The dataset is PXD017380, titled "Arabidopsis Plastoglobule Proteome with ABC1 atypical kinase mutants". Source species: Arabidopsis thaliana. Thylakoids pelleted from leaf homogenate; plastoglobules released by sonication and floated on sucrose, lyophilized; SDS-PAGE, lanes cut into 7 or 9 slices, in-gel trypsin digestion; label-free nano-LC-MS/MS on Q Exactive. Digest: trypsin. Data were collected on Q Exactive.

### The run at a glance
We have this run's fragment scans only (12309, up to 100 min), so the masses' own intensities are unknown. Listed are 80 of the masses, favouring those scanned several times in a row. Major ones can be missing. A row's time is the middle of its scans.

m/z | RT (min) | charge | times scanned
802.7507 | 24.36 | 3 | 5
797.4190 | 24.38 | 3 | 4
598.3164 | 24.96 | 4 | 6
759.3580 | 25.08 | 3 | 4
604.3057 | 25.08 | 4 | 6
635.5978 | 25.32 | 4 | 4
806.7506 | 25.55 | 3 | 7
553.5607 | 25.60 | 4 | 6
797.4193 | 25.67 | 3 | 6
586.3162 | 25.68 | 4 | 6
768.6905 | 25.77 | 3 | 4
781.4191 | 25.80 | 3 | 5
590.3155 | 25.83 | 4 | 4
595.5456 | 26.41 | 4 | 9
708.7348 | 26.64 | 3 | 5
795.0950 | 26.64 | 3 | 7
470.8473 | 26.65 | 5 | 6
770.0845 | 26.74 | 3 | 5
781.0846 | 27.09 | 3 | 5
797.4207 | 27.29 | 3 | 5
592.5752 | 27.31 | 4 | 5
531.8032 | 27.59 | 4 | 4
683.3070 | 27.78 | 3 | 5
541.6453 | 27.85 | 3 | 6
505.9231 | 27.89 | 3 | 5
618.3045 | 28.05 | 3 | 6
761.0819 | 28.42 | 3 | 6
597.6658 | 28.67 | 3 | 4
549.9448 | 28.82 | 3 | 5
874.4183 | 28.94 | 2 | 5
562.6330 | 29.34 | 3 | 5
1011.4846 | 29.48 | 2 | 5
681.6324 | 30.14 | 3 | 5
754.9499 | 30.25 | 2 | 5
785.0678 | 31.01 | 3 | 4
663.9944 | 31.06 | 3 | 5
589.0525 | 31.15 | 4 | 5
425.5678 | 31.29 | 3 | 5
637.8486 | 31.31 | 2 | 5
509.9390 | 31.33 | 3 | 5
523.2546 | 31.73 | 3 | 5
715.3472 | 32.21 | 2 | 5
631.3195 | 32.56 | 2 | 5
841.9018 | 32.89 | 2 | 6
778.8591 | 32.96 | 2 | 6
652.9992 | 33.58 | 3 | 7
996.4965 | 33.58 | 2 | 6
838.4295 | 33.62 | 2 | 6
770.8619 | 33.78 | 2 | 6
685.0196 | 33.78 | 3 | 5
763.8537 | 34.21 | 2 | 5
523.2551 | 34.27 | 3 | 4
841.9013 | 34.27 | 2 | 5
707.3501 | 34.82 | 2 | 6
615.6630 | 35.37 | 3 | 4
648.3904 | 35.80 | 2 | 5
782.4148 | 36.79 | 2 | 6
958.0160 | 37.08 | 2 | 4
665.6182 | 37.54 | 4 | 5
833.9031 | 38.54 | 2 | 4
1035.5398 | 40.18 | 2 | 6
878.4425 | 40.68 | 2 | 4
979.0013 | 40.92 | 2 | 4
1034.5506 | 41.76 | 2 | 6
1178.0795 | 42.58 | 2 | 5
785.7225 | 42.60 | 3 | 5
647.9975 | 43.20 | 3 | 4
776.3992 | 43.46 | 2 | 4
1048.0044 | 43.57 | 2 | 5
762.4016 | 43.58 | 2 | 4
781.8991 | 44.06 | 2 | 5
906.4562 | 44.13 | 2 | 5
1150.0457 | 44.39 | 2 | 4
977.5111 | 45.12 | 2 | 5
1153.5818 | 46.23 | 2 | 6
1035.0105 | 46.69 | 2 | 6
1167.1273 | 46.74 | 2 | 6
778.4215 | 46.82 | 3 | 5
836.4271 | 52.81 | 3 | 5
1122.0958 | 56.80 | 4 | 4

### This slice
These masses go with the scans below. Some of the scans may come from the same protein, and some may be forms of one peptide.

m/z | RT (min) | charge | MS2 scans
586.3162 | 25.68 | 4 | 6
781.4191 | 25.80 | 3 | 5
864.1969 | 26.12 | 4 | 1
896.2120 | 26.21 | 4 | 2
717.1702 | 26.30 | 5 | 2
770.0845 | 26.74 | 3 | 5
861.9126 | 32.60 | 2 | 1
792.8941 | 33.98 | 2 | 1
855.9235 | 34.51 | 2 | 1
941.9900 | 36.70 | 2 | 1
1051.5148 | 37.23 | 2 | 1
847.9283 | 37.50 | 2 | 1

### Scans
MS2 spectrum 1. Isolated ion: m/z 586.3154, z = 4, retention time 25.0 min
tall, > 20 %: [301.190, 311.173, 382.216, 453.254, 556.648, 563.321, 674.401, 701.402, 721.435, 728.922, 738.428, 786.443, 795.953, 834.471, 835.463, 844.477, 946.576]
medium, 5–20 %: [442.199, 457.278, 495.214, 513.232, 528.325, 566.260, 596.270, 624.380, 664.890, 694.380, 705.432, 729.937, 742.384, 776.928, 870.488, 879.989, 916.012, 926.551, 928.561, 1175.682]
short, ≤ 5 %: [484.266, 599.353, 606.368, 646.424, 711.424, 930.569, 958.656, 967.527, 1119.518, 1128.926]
Peak assignments: 301.190 -> y3 +GPK, 624.380 -> y6 +P(ox)PI, 721.435 -> y7 +P, 946.576 -> y9 +PK, 674.401 -> y13++, 738.428 -> y15++ +GA, 795.953 -> y16++ +D, 844.477 -> y17++ +P, 563.321 -> y17+++, 879.989 -> y18++ +A, 442.199 -> b5, 513.232 -> b6 +A, 701.402 -> y14-NH3++, 729.937 -> y15-NH3++, 835.463 -> y17-H2O++, 495.214 -> b6-H2O, 566.260 -> b7-H2O, 311.173 -> internal PAAA
Likeliest peptide: DSPAAAAAPDGATATKPKPP(ox)PIGPK - long shot / DSPAAAAAPDGATATKPKPPP(ox)IGPK - long shot
Protein: Photosystem I reaction center subunit IV A, chloroplastic (PSAE1, Q9S831), if the peptide is right

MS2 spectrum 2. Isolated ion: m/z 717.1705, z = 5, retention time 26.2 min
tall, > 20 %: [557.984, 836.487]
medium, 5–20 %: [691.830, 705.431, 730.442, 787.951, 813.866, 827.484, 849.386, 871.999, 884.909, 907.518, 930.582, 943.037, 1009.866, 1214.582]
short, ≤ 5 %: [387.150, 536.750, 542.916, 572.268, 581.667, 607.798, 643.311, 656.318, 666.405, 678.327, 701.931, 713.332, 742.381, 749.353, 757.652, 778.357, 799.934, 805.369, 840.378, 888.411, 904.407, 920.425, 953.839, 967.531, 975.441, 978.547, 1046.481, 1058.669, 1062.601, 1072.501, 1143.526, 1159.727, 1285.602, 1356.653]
Peak assignments: 705.431 -> y7, 930.582 -> y9 +PK, 1058.669 -> y10 +K, 1159.727 -> y11 +T, 666.405 -> y13++ +TA, 701.931 -> y14++ +A, 730.442 -> y15++ +G, 787.951 -> y16++ +D, 836.487 -> y17++ +P, 557.984 -> y17+++, 871.999 -> y18++ +A, 581.667 -> y18+++, 907.518 -> y19++ +A, 943.037 -> y20++ +A, 978.547 -> y21++ +A, 1062.601 -> y23++ +PA, 953.839 -> y30+++, 1009.866 -> y32+++ +PA, 387.150 -> b4, 778.357 -> b16++, 813.866 -> b17++ +A, 849.386 -> b18++ +A, 884.909 -> b19++ +A, 920.425 -> b20++ +A, 827.484 -> y17-H2O++, 840.378 -> b18-H2O++
Likeliest peptide: AAEDPAPASSSSK(cam)DSPAAAAAPDGATATKPKPPPIGPK - long shot
Protein: Photosystem I reaction center subunit IV A, chloroplastic (PSAE1, Q9S831), if the peptide is right

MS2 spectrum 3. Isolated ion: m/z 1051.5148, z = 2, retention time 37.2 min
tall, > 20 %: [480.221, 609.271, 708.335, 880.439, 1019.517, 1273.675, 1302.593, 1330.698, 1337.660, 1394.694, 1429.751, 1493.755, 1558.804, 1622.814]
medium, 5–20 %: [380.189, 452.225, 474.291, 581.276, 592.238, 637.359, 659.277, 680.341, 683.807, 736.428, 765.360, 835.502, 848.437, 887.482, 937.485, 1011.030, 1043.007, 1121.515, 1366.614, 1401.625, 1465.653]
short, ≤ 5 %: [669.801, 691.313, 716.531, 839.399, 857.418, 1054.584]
Peak assignments: 474.291 -> y4, 637.359 -> y5 +Y, 736.428 -> y6 +V, 835.502 -> y7 +V, 1337.660 -> y11, 1394.694 -> y12 +G, 1493.755 -> y13 +V, 1622.814 -> y14 +E, 880.439 -> y15++ +H, 480.221 -> b4, 609.271 -> b5 +E, 708.335 -> b6 +V, 765.360 -> b7 +G, 1366.614 -> b12, 683.807 -> b12++, 1465.653 -> b13 +V, 1273.675 -> y11-CH4SO, 1330.698 -> y12-CH4SO, 1558.804 -> y14-CH4SO, 848.437 -> y15-CH4SO++, 592.238 -> b5-NH3, 691.313 -> b6-NH3, 452.225 -> a4, 680.341 -> a6, 1019.517 -> prec-CH4SO++, 1043.007 -> prec-NH3++
Likeliest peptide: NDIHEVGPM(ox)EEVVYDLVK - near certain
Protein: Photosynthetic NDH subunit of lumenal location 1, chloroplastic (PNSL1, O80634)

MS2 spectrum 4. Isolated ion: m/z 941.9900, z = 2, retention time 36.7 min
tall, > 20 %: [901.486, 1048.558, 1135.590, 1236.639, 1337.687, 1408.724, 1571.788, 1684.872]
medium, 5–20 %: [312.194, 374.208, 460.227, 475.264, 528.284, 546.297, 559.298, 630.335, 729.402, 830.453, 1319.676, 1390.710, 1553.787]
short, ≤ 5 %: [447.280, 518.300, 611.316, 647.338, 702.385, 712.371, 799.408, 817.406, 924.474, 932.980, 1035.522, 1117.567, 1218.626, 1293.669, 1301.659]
Peak assignments: 460.227 -> y4, 559.298 -> y5 +V, 630.335 -> y6 +A, 729.402 -> y7 +V, 830.453 -> y8 +T, 901.486 -> y9 +A, 1048.558 -> y10 +F, 1135.590 -> y11 +S, 1236.639 -> y12 +T, 1337.687 -> y13 +T, 1408.724 -> y14 +A, 1571.788 -> y15 +Y, 1684.872 -> y16 +I, 312.194 -> b3 +TPI, 546.297 -> b5 +YA, 647.338 -> b6 +T, 712.371 -> y7-NH3, 1218.626 -> y12-H2O, 1319.676 -> y13-H2O, 1390.710 -> y14-H2O, 1553.787 -> y15-H2O, 528.284 -> b5-H2O, 817.406 -> b8-H2O, 1035.522 -> b10-H2O, 518.300 -> a5, 932.980 -> prec-H2O++, 374.208 -> internal PIY
Likeliest peptide: TPIYATTSFATVAVGNNR - near certain
Protein: Photosynthetic NDH subunit of lumenal location 1, chloroplastic (PNSL1, O80634)

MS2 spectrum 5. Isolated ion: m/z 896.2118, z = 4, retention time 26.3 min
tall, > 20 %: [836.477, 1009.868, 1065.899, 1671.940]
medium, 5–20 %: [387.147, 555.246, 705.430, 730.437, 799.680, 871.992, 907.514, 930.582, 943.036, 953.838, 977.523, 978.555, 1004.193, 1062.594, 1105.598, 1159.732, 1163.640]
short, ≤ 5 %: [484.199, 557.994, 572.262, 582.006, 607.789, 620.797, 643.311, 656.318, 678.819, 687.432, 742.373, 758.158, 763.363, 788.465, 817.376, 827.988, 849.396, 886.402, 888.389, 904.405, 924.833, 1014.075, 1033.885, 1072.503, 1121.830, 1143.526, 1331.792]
Peak assignments: 705.430 -> y7, 930.582 -> y9 +PK, 1159.732 -> y11 +TK, 1331.792 -> y13 +TA, 730.437 -> y15++ +GA, 1671.940 -> y17 +PD, 836.477 -> y17++, 557.994 -> y17+++, 871.992 -> y18++ +A, 907.514 -> y19++ +A, 943.036 -> y20++ +A, 978.555 -> y21++ +A, 1014.075 -> y22++ +A, 1062.594 -> y23++ +P, 1163.640 -> y25++ +DS, 924.833 -> y29+++, 953.838 -> y30+++ +S, 977.523 -> y31+++ +A, 1009.868 -> y32+++ +P, 1065.899 -> y34+++ +PA, 387.147 -> b4, 484.199 -> b5 +P, 555.246 -> b6 +A, 849.396 -> b18++
Likeliest peptide: AAEDPAPASSSSK(cam)DSPAAAAAPDGATATKPKPPPIGPK - likely
Protein: Photosystem I reaction center subunit IV A, chloroplastic (PSAE1, Q9S831), if the peptide is right

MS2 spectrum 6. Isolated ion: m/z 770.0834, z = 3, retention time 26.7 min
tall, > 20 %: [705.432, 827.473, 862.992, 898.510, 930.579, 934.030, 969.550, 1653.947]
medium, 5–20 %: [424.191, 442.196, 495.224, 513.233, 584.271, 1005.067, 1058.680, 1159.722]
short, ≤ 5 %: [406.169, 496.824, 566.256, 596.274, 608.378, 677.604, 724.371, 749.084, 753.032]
Peak assignments: 608.378 -> y6, 705.432 -> y7 +P, 930.579 -> y9 +PK, 1058.680 -> y10 +K, 1159.722 -> y11 +T, 1653.947 -> y17, 827.473 -> y17++, 862.992 -> y18++ +A, 898.510 -> y19++ +A, 934.030 -> y20++ +A, 969.550 -> y21++ +A, 1005.067 -> y22++ +A, 442.196 -> b5, 513.233 -> b6 +A, 584.271 -> b7 +A, 495.224 -> b6-H2O, 566.256 -> b7-H2O
Likeliest peptide: DSPAAAAAPD(-h2o)GATATKPKPPPIGPK - long shot / DSPAAAAAPDGAT(-h2o)ATKPKPPPIGPK - long shot
Protein: Photosystem I reaction center subunit IV A, chloroplastic (PSAE1, Q9S831), if the peptide is right

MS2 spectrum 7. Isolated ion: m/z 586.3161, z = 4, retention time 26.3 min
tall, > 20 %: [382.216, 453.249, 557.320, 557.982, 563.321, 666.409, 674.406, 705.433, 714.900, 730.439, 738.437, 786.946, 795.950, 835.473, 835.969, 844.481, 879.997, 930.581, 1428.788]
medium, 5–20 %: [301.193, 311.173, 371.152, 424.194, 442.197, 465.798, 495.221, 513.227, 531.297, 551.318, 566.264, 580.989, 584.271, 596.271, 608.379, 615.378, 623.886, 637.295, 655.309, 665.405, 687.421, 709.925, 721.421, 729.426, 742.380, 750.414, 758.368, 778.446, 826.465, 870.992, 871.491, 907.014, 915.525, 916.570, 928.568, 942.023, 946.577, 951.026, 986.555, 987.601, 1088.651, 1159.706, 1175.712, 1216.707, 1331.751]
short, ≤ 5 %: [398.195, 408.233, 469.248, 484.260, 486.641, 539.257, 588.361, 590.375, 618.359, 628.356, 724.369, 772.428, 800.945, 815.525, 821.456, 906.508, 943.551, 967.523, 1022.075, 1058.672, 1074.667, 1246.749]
Peak assignments: 301.193 -> y3 +GPK, 608.379 -> y6 +PPI, 705.433 -> y7 +P, 946.577 -> y9 +P(ox)K, 1074.667 -> y10 +K, 1175.712 -> y11 +T, 588.361 -> y11++, 1246.749 -> y12 +A, 623.886 -> y12++, 674.406 -> y13++ +T, 709.925 -> y14++ +A, 738.437 -> y15++ +G, 795.950 -> y16++ +D, 844.481 -> y17++ +P, 563.321 -> y17+++, 879.997 -> y18++ +A, 915.525 -> y19++ +A, 951.026 -> y20++ +A, 986.555 -> y21++ +A, 1022.075 -> y22++ +A, 371.152 -> b4, 442.197 -> b5 +A, 513.227 -> b6 +A, 584.271 -> b7 +A, 655.309 -> b8 +A, 615.378 -> y12-NH3++, 665.405 -> y13-H2O++, 729.426 -> y15-H2O++, 786.946 -> y16-H2O++, 835.473 -> y17-H2O++, 835.969 -> y17-NH3++, 870.992 -> y18-H2O++, 871.491 -> y18-NH3++, 906.508 -> y19-H2O++, 907.014 -> y19-NH3++, 942.023 -> y20-H2O++, 495.221 -> b6-H2O, 566.264 -> b7-H2O, 637.295 -> b8-H2O, 311.173 -> internal PAAA, 453.249 -> internal PAAAAA
Likeliest peptide: DSPAAAAAPDGATATKP(ox)KPPPIGPK - likely
Protein: Photosystem I reaction center subunit IV A, chloroplastic (PSAE1, Q9S831), if the peptide is right

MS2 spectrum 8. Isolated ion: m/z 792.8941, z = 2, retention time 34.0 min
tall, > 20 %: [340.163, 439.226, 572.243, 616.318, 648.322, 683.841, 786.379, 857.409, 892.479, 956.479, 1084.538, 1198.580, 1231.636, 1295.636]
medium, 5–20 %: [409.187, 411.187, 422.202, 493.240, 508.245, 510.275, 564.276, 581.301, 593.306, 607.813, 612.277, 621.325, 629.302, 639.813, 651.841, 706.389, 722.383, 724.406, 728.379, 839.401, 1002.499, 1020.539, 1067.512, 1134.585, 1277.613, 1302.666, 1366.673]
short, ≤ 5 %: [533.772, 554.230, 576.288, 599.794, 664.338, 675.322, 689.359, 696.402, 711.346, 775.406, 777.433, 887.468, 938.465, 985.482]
Peak assignments: 572.243 -> y4, 786.379 -> y6 +TI, 857.409 -> y7 +A, 956.479 -> y8 +V, 1084.538 -> y9 +Q, 1198.580 -> y10 +N, 599.794 -> y10++, 1295.636 -> y11 +P, 648.322 -> y11++, 1366.673 -> y12 +A, 683.841 -> y12++, 629.302 -> b6, 728.379 -> b7 +V, 508.245 -> y4-CH4SO, 554.230 -> y4-H2O, 621.325 -> y5-CH4SO, 839.401 -> y7-H2O, 892.479 -> y8-CH4SO, 938.465 -> y8-H2O, 1020.539 -> y9-CH4SO, 1067.512 -> y9-NH3, 533.772 -> y9-H2O++, 1134.585 -> y10-CH4SO, 1231.636 -> y11-CH4SO, 1277.613 -> y11-H2O, 616.318 -> y11-CH4SO++, 639.813 -> y11-NH3++, 1302.666 -> y12-CH4SO, 651.841 -> y12-CH4SO++, 675.322 -> y12-NH3++, 612.277 -> b6-NH3, 711.346 -> b7-NH3, 340.163 -> internal PNQ
Likeliest peptide: FAAPNQVATIYDM(ox)K - near certain
Protein: Photosynthetic NDH subunit of lumenal location 1, chloroplastic (PNSL1, O80634)

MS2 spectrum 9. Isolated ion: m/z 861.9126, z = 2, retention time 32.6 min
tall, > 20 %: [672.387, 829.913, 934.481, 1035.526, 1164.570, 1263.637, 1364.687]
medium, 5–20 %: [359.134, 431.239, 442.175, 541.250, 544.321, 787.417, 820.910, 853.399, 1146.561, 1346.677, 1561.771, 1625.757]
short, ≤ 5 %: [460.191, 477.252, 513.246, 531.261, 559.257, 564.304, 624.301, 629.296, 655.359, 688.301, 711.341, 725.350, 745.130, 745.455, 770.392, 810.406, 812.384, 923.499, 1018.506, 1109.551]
Peak assignments: 431.239 -> y3 +QQR, 544.321 -> y4 +L, 672.387 -> y5 +Q, 787.417 -> y6 +D, 934.481 -> y7 +F, 1035.526 -> y8 +T, 1164.570 -> y9 +E, 1263.637 -> y10 +V, 1364.687 -> y11 +T, 359.134 -> b4, 460.191 -> b5 +T, 559.257 -> b6 +V, 688.301 -> b7 +E, 655.359 -> y5-NH3, 770.392 -> y6-NH3, 1018.506 -> y8-NH3, 1146.561 -> y9-H2O, 1346.677 -> y11-H2O, 442.175 -> b5-H2O, 541.250 -> b6-H2O, 531.261 -> a6, 853.399 -> prec-NH3++
Likeliest peptide: P(ox)GGMTVETFDQLQQR - toss-up / PGGM(ox)TVETFDQLQQR - toss-up
Protein: Large ribosomal subunit protein uL13c (RPL13, Q9SYL9)

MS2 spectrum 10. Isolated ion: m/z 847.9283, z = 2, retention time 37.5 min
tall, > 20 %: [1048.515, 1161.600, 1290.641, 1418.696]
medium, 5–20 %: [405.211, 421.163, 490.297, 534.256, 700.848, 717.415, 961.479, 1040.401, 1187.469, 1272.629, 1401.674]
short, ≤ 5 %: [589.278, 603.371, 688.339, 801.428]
Peak assignments: 603.371 -> y5, 717.415 -> y6 +N, 961.479 -> y8 +DE, 1048.515 -> y9 +S, 1161.600 -> y10 +I, 1290.641 -> y11 +E, 1418.696 -> y12 +Q, 405.211 -> b3 +IYQ, 534.256 -> b4 +E, 1272.629 -> y11-H2O, 1401.674 -> y12-NH3, 700.848 -> y12-H2O++
Likeliest peptide: IYQEISDENLALMR - near certain
Protein: hypothetical protein (AT9943_LOCUS19608, A0A7G2F8W7)

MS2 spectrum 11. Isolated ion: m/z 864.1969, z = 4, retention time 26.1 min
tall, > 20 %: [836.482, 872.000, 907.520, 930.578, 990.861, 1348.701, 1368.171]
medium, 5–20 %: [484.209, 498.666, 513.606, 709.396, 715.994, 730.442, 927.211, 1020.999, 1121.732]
Peak assignments: 930.578 -> y9, 730.442 -> y15++, 836.482 -> y17++ +PD, 872.000 -> y18++ +A, 907.520 -> y19++ +A, 990.861 -> y32+++, 484.209 -> b5
Likeliest peptide: AEDPAPASSSSKDSPAAAAAPDGATATKPKPPPIGPK - toss-up
Protein: Photosystem I reaction center subunit IV A, chloroplastic (PSAE1, Q9S831), if the peptide is right

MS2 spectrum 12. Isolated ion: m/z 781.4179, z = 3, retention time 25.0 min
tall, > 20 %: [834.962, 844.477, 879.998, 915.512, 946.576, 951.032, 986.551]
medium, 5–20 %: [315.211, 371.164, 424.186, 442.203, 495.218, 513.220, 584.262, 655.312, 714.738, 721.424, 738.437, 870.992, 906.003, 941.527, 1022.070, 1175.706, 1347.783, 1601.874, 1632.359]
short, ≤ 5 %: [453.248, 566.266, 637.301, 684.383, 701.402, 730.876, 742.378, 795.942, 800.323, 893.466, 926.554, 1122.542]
Peak assignments: 721.424 -> y7, 946.576 -> y9 +PK, 1175.706 -> y11 +TK, 1347.783 -> y13 +TA, 738.437 -> y15++ +GA, 795.942 -> y16++ +D, 844.477 -> y17++ +P, 879.998 -> y18++ +A, 915.512 -> y19++ +A, 951.032 -> y20++ +A, 986.551 -> y21++ +A, 1022.070 -> y22++ +A, 584.262 -> b7, 655.312 -> b8 +A, 701.402 -> y14-NH3++, 870.992 -> y18-H2O++, 424.186 -> b5-H2O, 495.218 -> b6-H2O, 566.266 -> b7-H2O, 637.301 -> b8-H2O, 453.248 -> internal PAAAAA
Likeliest peptide: DSPAAAAAPDGATATKPKP(ox)PPIGPK - long shot / DSPAAAAAPDGATATKPKPP(ox)PIGPK - long shot / DSPAAAAAPDGATATKPKPPP(ox)IGPK - long shot / DSPAAAAAPDGATATKPKPPPIGP(ox)K - long shot
Protein: Photosystem I reaction center subunit IV A, chloroplastic (PSAE1, Q9S831), if the peptide is right

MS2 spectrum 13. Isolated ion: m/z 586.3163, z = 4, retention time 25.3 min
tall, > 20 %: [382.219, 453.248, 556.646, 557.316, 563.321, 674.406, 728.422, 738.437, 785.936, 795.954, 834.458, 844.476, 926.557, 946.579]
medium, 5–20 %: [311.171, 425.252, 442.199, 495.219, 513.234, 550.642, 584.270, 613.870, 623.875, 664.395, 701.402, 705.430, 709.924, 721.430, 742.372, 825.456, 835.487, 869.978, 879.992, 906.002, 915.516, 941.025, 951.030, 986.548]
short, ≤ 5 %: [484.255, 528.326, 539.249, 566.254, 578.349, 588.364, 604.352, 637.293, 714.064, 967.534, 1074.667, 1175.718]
Peak assignments: 705.430 -> y7, 946.579 -> y9 +P(ox)K, 1074.667 -> y10 +K, 1175.718 -> y11 +T, 588.364 -> y11++, 623.875 -> y12++ +A, 674.406 -> y13++ +T, 709.924 -> y14++ +A, 738.437 -> y15++ +G, 795.954 -> y16++ +D, 844.476 -> y17++ +P, 563.321 -> y17+++, 879.992 -> y18++ +A, 915.516 -> y19++ +A, 951.030 -> y20++ +A, 986.548 -> y21++ +A, 714.064 -> y23+++ +PA, 442.199 -> b5, 513.234 -> b6 +A, 584.270 -> b7 +A, 701.402 -> y14-NH3++, 495.219 -> b6-H2O, 566.254 -> b7-H2O, 637.293 -> b8-H2O, 311.171 -> internal PAAA, 453.248 -> internal PAAAAA
Likeliest peptide: DSPAAAAAPDGATATKP(ox)KPPPIGPK - long shot / DSPAAAAAPDGATATKPKP(ox)PPIGPK - long shot / DSPAAAAAPDGATATKPKPP(ox)PIGPK - long shot / DSPAAAAAPDGATATKPKPPP(ox)IGPK - long shot
Protein: Photosystem I reaction center subunit IV A, chloroplastic (PSAE1, Q9S831), if the peptide is right

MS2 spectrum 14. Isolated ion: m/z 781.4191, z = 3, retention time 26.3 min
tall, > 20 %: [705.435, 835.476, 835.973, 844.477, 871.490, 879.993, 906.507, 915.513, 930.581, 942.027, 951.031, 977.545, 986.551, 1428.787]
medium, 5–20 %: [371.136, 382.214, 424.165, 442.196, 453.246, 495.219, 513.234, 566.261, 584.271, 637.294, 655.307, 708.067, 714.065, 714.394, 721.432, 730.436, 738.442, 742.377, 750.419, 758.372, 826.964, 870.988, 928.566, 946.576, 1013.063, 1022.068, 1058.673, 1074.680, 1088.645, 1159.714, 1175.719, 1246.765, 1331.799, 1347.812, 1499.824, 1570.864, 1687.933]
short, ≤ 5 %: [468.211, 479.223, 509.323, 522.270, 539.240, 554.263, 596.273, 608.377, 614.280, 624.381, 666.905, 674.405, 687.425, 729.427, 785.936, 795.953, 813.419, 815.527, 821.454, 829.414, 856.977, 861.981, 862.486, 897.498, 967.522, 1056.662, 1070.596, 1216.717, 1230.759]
Peak assignments: 608.377 -> y6, 705.435 -> y7 +P, 946.576 -> y9 +P(ox)K, 1074.680 -> y10 +K, 1175.719 -> y11 +T, 1246.765 -> y12 +A, 1347.812 -> y13 +T, 674.405 -> y13++, 738.442 -> y15++ +GA, 795.953 -> y16++ +D, 1687.933 -> y17 +P, 844.477 -> y17++, 879.993 -> y18++ +A, 915.513 -> y19++ +A, 951.031 -> y20++ +A, 986.551 -> y21++ +A, 1022.068 -> y22++ +A, 1070.596 -> y23++ +P, 714.065 -> y23+++, 442.196 -> b5, 513.234 -> b6 +A, 584.271 -> b7 +A, 655.307 -> b8 +A, 729.427 -> y15-H2O++, 835.476 -> y17-H2O++, 835.973 -> y17-NH3++, 870.988 -> y18-H2O++, 871.490 -> y18-NH3++, 906.507 -> y19-H2O++, 942.027 -> y20-H2O++, 977.545 -> y21-H2O++, 1013.063 -> y22-H2O++, 495.219 -> b6-H2O, 566.261 -> b7-H2O, 637.294 -> b8-H2O, 453.246 -> internal PAAAAA, 714.394 -> y23+++ isotope
Likeliest peptide: DSPAAAAAPDGATATKP(ox)KPPPIGPK - likely
Protein: Photosystem I reaction center subunit IV A, chloroplastic (PSAE1, Q9S831), if the peptide is right

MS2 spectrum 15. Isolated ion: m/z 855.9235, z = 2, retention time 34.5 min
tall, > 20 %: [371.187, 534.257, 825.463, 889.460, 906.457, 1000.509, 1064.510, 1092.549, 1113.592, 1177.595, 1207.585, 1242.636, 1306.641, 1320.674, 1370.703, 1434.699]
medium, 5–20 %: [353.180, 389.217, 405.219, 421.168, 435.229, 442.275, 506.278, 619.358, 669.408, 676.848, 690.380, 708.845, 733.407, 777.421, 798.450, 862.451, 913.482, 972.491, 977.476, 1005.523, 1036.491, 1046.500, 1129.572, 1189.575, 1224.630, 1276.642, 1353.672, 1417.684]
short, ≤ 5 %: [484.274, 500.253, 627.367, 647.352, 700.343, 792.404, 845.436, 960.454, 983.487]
Compared with scan 10, this peptide measures about 15.99 Da heavier. Shared peaks include scan 10's b3 and b4. Shifted by that mass: scan 10's y5 to 619.358, y6 to 733.407, y8 to 977.476, y9 to 1064.510, y10 to 1177.595.
Peak assignments: 506.278 -> y4, 619.358 -> y5 +L, 733.407 -> y6 +N, 862.451 -> y7 +E, 977.476 -> y8 +D, 1064.510 -> y9 +S, 1177.595 -> y10 +I, 1306.641 -> y11 +E, 1434.699 -> y12 +Q, 405.219 -> b3 +IYQ, 534.257 -> b4 +E, 669.408 -> y6-CH4SO, 798.450 -> y7-CH4SO, 913.482 -> y8-CH4SO, 960.454 -> y8-NH3, 1000.509 -> y9-CH4SO, 1046.500 -> y9-H2O, 1113.592 -> y10-CH4SO, 1242.636 -> y11-CH4SO, 1370.703 -> y12-CH4SO, 1417.684 -> y12-NH3, 708.845 -> y12-H2O++
Likeliest peptide: IYQEISDENLALM(ox)R - near certain
Protein: hypothetical protein (AT9943_LOCUS19608, A0A7G2F8W7)

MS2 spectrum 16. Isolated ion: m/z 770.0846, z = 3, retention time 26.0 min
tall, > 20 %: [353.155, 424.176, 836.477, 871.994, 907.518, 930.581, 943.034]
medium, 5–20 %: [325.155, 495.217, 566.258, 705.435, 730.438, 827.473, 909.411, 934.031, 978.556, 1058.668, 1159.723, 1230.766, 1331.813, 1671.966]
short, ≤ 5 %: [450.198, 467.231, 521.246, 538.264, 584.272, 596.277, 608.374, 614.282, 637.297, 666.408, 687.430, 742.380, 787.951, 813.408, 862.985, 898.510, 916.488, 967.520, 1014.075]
Peak assignments: 608.374 -> y6, 705.435 -> y7 +P, 930.581 -> y9 +PK, 1058.668 -> y10 +K, 1159.723 -> y11 +T, 1230.766 -> y12 +A, 1331.813 -> y13 +T, 666.408 -> y13++, 730.438 -> y15++ +GA, 787.951 -> y16++ +D, 1671.966 -> y17 +P, 836.477 -> y17++, 871.994 -> y18++ +A, 907.518 -> y19++ +A, 943.034 -> y20++ +A, 978.556 -> y21++ +A, 1014.075 -> y22++ +A, 424.176 -> b5, 495.217 -> b6 +A, 566.258 -> b7 +A, 637.297 -> b8 +A, 827.473 -> y17-H2O++, 862.985 -> y18-H2O++, 898.510 -> y19-H2O++, 934.031 -> y20-H2O++, 538.264 -> a7
Likeliest peptide: D(-h2o)SPAAAAAPDGATATKPKPPPIGPK - likely / DS(-h2o)PAAAAAPDGATATKPKPPPIGPK - long shot
Protein: Photosystem I reaction center subunit IV A, chloroplastic (PSAE1, Q9S831)

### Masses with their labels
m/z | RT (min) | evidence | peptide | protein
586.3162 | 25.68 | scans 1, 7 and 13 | DSPAAAAAPDGATATKP(ox)KPPPIGPK (uncertain) | PSAE1, if the peptide is right
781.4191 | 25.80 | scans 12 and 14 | DSPAAAAAPDGATATKP(ox)KPPPIGPK (uncertain) | PSAE1, if the peptide is right
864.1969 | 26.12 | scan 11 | AEDPAPASSSSKDSPAAAAAPDGATATKPKPPPIGPK (uncertain) | PSAE1, if the peptide is right
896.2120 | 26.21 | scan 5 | AAEDPAPASSSSK(cam)DSPAAAAAPDGATATKPKPPPIGPK (uncertain) | PSAE1, if the peptide is right
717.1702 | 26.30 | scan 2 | AAEDPAPASSSSK(cam)DSPAAAAAPDGATATKPKPPPIGPK (only a guess) | PSAE1, if the peptide is right
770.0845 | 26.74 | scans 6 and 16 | D(-h2o)SPAAAAAPDGATATKPKPPPIGPK (site uncertain) | PSAE1
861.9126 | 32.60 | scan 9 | P(ox)GGMTVETFDQLQQR (site uncertain) | RPL13
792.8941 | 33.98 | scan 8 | FAAPNQVATIYDM(ox)K | PNSL1
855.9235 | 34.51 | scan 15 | IYQEISDENLALM(ox)R | hypothetical protein (A0A7G2F8W7)
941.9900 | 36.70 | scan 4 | TPIYATTSFATVAVGNNR | PNSL1
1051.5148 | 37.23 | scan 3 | NDIHEVGPM(ox)EEVVYDLVK | PNSL1
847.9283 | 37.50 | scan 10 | IYQEISDENLALMR | hypothetical protein (A0A7G2F8W7)

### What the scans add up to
- Scans 3, 4 and 8: 3 peptides of Photosynthetic NDH subunit of lumenal location 1, chloroplastic (PNSL1, O80634). These scans cover residues 138-155, 158-171 and 189-206 of its 238 residues.